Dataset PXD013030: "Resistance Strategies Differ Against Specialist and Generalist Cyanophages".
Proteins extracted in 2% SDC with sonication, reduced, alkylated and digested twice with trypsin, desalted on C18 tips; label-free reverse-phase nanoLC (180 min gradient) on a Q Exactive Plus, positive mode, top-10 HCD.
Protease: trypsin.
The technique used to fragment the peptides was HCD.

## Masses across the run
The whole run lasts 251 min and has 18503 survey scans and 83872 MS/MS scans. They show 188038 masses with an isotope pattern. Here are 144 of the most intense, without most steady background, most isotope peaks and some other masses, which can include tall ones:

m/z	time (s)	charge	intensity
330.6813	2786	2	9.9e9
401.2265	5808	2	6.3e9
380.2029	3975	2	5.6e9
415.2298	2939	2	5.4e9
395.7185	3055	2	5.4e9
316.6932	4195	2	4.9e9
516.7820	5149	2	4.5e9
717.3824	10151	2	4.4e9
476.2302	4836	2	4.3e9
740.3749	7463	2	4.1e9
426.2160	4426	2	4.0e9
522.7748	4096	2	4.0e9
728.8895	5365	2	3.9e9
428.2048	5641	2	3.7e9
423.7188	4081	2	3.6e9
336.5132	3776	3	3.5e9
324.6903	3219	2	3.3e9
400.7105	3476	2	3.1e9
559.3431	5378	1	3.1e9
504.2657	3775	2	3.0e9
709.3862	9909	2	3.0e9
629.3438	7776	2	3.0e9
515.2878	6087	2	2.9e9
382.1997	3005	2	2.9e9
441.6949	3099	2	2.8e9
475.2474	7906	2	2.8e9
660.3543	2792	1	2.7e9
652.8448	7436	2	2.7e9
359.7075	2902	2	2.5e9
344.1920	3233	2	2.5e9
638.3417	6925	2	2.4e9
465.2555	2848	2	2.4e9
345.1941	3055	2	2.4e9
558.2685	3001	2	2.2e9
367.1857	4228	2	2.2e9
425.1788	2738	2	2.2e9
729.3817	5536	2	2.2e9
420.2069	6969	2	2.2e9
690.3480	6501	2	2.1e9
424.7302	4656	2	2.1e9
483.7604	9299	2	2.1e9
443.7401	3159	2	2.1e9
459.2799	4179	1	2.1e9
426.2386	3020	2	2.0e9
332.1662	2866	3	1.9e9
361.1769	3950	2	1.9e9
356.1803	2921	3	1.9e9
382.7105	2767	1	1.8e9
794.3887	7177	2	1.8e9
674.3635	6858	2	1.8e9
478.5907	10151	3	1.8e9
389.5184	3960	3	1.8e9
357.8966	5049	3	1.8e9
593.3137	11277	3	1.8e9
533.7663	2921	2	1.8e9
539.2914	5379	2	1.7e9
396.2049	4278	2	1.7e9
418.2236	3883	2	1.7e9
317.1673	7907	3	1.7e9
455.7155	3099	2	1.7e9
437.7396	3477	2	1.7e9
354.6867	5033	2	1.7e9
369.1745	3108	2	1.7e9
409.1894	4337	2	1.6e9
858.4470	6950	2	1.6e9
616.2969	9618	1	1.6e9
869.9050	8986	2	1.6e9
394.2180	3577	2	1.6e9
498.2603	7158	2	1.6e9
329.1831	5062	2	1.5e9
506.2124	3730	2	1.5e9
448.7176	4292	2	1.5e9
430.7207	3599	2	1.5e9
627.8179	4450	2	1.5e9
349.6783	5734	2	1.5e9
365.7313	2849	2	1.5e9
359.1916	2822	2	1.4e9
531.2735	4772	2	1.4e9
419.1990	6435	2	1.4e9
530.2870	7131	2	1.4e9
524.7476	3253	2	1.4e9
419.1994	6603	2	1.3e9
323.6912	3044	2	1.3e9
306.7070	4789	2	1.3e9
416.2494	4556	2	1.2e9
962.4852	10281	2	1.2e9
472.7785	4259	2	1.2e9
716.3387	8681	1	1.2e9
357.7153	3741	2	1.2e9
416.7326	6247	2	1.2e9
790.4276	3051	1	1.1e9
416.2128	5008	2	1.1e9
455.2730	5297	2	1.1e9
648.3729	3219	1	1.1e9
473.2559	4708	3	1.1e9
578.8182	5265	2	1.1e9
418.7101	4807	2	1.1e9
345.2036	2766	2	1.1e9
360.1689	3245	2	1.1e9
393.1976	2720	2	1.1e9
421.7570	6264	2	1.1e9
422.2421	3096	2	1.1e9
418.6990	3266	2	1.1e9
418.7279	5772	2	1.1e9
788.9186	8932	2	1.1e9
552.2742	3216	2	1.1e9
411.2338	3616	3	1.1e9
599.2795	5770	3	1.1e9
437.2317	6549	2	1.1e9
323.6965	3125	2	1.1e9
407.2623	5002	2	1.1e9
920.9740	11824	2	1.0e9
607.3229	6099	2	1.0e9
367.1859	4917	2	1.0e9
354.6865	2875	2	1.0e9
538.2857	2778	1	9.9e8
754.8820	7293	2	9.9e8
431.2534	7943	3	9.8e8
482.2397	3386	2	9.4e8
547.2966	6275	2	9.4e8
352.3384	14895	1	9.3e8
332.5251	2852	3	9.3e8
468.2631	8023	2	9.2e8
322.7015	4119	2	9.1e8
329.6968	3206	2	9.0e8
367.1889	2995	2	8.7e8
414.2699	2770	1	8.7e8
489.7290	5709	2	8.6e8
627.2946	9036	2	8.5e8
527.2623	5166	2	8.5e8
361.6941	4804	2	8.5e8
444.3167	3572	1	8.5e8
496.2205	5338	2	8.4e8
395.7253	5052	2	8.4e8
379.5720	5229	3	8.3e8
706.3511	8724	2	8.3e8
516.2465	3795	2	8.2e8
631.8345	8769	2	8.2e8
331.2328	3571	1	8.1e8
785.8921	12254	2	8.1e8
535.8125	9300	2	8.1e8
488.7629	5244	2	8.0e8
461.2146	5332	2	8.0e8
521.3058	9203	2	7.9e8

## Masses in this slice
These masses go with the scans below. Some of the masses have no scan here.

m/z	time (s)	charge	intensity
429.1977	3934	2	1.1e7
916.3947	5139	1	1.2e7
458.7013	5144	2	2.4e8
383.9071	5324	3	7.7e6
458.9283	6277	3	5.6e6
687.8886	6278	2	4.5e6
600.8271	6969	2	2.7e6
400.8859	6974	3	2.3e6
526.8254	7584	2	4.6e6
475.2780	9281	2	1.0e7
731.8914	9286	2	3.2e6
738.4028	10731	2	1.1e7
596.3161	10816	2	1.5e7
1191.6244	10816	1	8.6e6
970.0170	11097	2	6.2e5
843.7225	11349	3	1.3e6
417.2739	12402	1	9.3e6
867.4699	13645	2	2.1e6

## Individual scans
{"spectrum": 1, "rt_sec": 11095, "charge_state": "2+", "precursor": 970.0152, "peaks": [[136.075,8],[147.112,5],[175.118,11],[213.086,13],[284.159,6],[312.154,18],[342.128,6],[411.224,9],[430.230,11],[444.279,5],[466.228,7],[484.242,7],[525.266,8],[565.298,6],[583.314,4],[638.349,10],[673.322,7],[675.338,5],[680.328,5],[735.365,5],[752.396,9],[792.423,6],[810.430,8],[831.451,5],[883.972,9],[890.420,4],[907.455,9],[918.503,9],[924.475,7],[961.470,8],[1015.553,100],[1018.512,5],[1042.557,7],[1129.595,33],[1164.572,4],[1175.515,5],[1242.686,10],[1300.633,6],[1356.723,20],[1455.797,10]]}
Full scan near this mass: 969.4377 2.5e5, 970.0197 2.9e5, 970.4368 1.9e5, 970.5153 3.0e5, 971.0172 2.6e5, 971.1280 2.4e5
Fragment annotation:
y1 147.112
internal PD 213.086
internal PDV 312.154
internal PDVV 411.224
b5-H2O 466.228
b5 484.242
internal PDVVN 525.266
y11++ 565.298
b6 583.314
internal PDVVNL 638.349
b7-NH3 680.328
b8-H2O 792.423
b8 810.430
y17++ 883.972
b9-NH3 907.455
y9 918.503
b9 924.475
y10 1015.553
y11 1129.595
y12 1242.686
y13 1356.723
y14 1455.797
Proposed peptide: TAPDVVNLNPPFAANLASK
Chance of being right: 90%

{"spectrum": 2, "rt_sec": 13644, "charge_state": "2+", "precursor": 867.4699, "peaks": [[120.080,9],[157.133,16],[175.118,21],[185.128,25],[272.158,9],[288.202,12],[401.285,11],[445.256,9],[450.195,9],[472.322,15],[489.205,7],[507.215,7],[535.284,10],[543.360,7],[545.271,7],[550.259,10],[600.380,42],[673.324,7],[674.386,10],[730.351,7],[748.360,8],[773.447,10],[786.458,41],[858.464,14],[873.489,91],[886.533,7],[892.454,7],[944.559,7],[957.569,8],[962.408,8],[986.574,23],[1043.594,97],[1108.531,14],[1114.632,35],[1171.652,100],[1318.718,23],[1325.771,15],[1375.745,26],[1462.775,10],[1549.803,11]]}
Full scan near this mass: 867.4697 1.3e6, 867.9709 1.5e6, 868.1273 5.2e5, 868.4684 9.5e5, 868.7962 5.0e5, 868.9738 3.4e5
Fragment annotation:
Imm-F 120.080
a2 157.133
y1 175.118
b2 185.128
b3 272.158
y2 288.202
y3 401.285
y4 472.322
y5 543.360
b6-H2O 545.271
y6 600.380
b8-H2O 673.324
b9-H2O 730.351
b9 748.360
y7 786.458
parent-H2O++ 858.464
y8 873.489
y9 986.574
y10 1043.594
y11 1114.632
y12 1171.652
y13 1318.718
y14 1375.745
y15 1462.775
y16 1549.803
Proposed peptide: IASSGFGAGLSWGAALLR
Chance of being right: 99%

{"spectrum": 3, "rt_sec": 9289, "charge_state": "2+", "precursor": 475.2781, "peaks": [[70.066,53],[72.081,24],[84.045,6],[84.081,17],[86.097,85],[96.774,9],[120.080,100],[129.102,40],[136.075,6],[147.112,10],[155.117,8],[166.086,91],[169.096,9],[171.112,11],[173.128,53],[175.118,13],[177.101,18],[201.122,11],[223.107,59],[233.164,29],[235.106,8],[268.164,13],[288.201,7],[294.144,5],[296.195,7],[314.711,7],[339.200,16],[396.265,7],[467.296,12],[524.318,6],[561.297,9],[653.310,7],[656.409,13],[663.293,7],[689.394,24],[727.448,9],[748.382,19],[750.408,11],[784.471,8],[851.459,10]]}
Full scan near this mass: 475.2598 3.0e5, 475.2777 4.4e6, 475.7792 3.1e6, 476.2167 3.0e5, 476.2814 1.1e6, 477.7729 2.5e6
Fragment annotation:
Imm-P 70.066
Imm-V 72.081
Imm-K-NH3 84.081
Imm-L/I 86.097
Imm-F 120.080
y1 166.086
internal PA 169.096
internal AV 171.112
y2 223.107
a2 233.164
internal PAV 268.164
y3 294.144
internal PAVA 339.200
y6 561.297
b6 656.409
y7 689.394
b7 727.448
b8 784.471
Proposed peptide: FLKPAVAGF
Chance of being right: 98%

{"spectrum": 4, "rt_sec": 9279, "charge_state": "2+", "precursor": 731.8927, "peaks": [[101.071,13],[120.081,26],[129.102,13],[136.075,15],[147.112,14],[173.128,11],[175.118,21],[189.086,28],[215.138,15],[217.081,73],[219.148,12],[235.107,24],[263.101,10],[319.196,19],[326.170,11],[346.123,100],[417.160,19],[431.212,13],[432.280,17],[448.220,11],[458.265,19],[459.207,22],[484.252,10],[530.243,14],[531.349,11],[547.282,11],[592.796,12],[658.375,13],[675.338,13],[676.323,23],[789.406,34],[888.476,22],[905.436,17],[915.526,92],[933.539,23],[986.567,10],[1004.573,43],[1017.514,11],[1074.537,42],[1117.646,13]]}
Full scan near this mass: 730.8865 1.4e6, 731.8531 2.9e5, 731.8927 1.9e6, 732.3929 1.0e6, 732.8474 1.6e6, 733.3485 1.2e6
Fragment annotation:
y1-H2O 129.102
y1 147.112
a2 189.086
b2 217.081
y3 319.196
b3 346.123
a4 431.212
y4 432.280
y8-H2O++ 458.265
b4 459.207
b5 530.243
y5 531.349
y8-H2O 915.526
y8 933.539
y9-H2O 986.567
y9 1004.573
y10 1117.646
Proposed peptide: SEEIAW(ox)SIVIATK
Chance of being right: 70%

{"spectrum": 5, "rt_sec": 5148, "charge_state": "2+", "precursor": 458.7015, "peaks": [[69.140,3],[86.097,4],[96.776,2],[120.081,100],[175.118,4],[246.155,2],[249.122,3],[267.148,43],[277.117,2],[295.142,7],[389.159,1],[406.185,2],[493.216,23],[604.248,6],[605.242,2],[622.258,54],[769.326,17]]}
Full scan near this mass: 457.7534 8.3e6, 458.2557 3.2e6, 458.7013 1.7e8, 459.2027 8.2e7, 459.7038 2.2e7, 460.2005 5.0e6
Fragment annotation:
Imm-F 120.081
y1 175.118
y2 246.155
internal FE-CO 249.122
a2 267.148
internal FE 277.117
b2 295.142
y3-NH3 389.159
y3 406.185
y4 493.216
y5-H2O 604.248
y5 622.258
y6 769.326
Proposed peptide: FFESC(cam)AR
Chance of being right: 99%

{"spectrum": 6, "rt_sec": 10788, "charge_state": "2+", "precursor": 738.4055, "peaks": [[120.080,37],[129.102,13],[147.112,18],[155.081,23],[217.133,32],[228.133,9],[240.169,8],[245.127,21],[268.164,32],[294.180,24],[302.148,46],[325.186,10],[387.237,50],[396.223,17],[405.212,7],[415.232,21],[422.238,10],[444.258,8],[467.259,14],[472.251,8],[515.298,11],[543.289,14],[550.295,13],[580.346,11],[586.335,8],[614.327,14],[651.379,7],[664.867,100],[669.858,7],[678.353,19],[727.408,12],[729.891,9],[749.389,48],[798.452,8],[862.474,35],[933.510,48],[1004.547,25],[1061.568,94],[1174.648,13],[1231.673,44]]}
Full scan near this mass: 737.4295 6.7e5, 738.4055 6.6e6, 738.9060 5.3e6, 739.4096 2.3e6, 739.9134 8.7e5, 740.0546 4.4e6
Fragment annotation:
Imm-F 120.080
y1-H2O 129.102
y1 147.112
internal PG 155.081
a2 217.133
internal GLG 228.133
b2 245.127
internal PGL 268.164
y2 294.180
b3 302.148
internal PGLG 325.186
a4 387.237
internal PGLGA 396.223
y3-NH3 405.212
b4 415.232
y3 422.238
a5 444.258
y8++ 467.259
b5 472.251
a6 515.298
b6 543.289
y4 550.295
a7 586.335
b7 614.327
y13++ 664.867
y5 678.353
b8 727.408
parent-NH3++ 729.891
y6 749.389
b9 798.452
y7 862.474
y8 933.510
y9 1004.547
y10 1061.568
y11 1174.648
y12 1231.673
Proposed peptide: FPGLGAALAQQQFK
Chance of being right: 99%

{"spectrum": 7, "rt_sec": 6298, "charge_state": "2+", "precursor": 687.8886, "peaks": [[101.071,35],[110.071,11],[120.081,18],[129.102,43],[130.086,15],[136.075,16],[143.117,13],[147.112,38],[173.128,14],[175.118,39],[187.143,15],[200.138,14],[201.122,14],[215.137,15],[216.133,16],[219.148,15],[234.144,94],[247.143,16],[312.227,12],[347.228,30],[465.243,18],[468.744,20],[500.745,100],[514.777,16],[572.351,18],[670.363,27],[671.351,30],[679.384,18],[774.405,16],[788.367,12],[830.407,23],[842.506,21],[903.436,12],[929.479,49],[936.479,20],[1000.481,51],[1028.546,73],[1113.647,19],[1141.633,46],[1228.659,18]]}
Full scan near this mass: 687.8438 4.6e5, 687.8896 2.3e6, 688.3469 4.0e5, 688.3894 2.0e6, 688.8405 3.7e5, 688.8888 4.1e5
Fragment annotation:
Imm-Q 101.071
y1-H2O 129.102
y1-NH3 130.086
Imm-Y 136.075
y1 147.112
internal IS-CO 173.128
internal IS 201.122
y2-H2O 216.133
y2 234.144
internal VVI 312.227
y3 347.228
b8++ 465.243
b9++ 514.777
b7 830.407
b8 929.479
b9 1028.546
b10 1141.633
b11 1228.659
Proposed peptide: RVQPYEGVVISK
Chance of being right: 85%

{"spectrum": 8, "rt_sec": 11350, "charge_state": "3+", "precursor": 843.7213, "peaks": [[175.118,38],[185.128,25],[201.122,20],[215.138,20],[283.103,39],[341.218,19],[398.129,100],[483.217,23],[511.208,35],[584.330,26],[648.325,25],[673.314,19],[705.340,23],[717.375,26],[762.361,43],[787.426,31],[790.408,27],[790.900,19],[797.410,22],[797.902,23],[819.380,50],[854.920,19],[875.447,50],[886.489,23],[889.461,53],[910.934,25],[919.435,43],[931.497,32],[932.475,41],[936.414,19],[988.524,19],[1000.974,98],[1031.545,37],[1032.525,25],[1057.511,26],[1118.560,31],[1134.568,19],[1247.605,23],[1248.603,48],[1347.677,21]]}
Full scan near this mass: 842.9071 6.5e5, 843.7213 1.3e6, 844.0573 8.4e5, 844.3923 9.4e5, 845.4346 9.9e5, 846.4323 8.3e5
Fragment annotation: none made
Proposed peptide: unidentified

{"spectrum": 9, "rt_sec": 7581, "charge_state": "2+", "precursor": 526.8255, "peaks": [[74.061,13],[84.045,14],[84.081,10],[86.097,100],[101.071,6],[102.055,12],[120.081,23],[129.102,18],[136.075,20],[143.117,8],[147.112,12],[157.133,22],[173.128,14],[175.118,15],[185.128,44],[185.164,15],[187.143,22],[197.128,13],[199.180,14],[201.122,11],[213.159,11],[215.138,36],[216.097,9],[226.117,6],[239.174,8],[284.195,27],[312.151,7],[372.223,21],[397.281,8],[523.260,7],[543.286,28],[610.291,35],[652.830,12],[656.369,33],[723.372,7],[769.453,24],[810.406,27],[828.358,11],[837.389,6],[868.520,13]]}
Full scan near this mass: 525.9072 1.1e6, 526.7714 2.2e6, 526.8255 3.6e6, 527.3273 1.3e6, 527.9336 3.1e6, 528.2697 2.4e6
Fragment annotation:
Imm-Q-NH3 84.045
Imm-K-NH3 84.081
Imm-L/I 86.097
Imm-Q 101.071
y1-H2O 129.102
y1 147.112
a2 157.133
b2 185.128
internal VL-CO 185.164
internal VL 213.159
internal PQ 226.117
b3 284.195
y3 372.223
b4 397.281
y5 543.286
y6 656.369
y7 769.453
y8 868.520
Proposed peptide: LAVLLGNPQK
Chance of being right: 99%

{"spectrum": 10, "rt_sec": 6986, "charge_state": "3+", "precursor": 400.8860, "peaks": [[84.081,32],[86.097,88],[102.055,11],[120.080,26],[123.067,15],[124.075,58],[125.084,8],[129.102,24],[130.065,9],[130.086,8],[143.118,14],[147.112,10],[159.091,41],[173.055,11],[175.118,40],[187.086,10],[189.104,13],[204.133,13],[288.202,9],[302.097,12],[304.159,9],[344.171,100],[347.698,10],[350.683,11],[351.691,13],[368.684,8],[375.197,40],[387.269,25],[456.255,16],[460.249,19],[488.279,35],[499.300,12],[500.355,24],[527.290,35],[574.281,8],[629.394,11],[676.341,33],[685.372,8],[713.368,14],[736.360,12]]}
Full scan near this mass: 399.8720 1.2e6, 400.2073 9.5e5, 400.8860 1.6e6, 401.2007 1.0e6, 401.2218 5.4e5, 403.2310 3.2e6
Fragment annotation:
Imm-L/I 86.097
Imm-E 102.055
b2-NH3++ 120.080
Imm-W 159.091
y1 175.118
y2 304.159
y3 375.197
b4 456.255
y4 488.279
b5 527.290
a6 685.372
b6 713.368
Proposed peptide: RVAEAWLAER
Chance of being right: 99%

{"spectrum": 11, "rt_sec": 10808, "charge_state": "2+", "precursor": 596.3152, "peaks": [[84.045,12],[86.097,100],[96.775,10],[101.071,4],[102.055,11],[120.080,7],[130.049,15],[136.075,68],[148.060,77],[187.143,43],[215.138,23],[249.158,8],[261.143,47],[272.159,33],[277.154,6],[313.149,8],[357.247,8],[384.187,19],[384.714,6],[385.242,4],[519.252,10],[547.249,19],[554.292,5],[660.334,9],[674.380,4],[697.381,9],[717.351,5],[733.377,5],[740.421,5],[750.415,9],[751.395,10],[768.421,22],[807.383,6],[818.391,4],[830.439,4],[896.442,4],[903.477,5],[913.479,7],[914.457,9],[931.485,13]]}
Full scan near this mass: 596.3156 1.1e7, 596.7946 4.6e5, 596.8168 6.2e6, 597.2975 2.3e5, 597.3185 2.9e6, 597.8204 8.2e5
Fragment annotation:
Imm-E-H2O 84.045
Imm-L/I 86.097
Imm-E 102.055
y1-H2O 130.049
Imm-Y 136.075
y1 148.060
a2 187.143
b2 215.138
internal YI-CO 249.158
y2 261.143
b3 272.159
internal YI 277.154
internal PTN 313.149
a4 357.247
internal PTNA 384.187
b4 385.242
internal PTNAY 547.249
internal PTNAYI 660.334
b7 697.381
a8 740.421
b8-H2O 750.415
b8-NH3 751.395
b8 768.421
y7 807.383
b9-H2O 913.479
b9-NH3 914.457
b9 931.485
Proposed peptide: TLGLPTNAYIE
Chance of being right: 99%

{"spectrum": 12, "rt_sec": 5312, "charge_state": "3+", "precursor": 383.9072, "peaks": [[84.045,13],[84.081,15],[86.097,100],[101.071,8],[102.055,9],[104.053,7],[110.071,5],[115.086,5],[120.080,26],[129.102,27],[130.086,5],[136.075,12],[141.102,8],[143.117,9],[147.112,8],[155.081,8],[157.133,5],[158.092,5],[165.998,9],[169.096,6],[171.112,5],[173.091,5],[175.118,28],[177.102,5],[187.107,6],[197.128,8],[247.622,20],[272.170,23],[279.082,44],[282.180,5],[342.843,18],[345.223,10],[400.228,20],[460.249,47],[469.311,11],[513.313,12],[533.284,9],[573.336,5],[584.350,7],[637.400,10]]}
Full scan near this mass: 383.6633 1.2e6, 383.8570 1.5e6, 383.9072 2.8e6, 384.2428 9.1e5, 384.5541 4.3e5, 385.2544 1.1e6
Fragment annotation:
Imm-Q-NH3 84.045
Imm-K-NH3 84.081
Imm-L/I 86.097
Imm-Q 101.071
b2-H2O++ 141.102
a1 143.117
y1-NH3 158.092
internal AP 169.096
b1 171.112
y1 175.118
y2 272.170
b2-NH3 282.180
y3 400.228
b4 469.311
y4 513.313
y5 584.350
b6 637.400
Proposed peptide: (cam)-LKVAPAIQPR
Chance of being right: 75%
Competing matches: LK(cam)VAPAIQPR (prob. 15%)
The peaks do not settle the modification site.

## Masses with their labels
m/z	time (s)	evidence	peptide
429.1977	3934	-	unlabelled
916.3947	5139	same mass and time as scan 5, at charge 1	FFESC(cam)AR
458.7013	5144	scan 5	FFESC(cam)AR
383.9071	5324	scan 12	(cam)-LKVAPAIQPR (site uncertain)
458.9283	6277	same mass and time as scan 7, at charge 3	RVQPYEGVVISK
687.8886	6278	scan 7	RVQPYEGVVISK
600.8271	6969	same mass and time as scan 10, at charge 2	RVAEAWLAER
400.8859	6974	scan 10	RVAEAWLAER
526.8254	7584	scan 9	LAVLLGNPQK
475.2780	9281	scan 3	FLKPAVAGF
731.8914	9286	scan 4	SEEIAW(ox)SIVIATK (uncertain)
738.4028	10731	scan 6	FPGLGAALAQQQFK
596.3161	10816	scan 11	TLGLPTNAYIE
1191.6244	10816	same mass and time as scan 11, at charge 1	TLGLPTNAYIE
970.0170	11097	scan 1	TAPDVVNLNPPFAANLASK
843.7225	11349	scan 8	unlabelled
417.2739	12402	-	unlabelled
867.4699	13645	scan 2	IASSGFGAGLSWGAALLR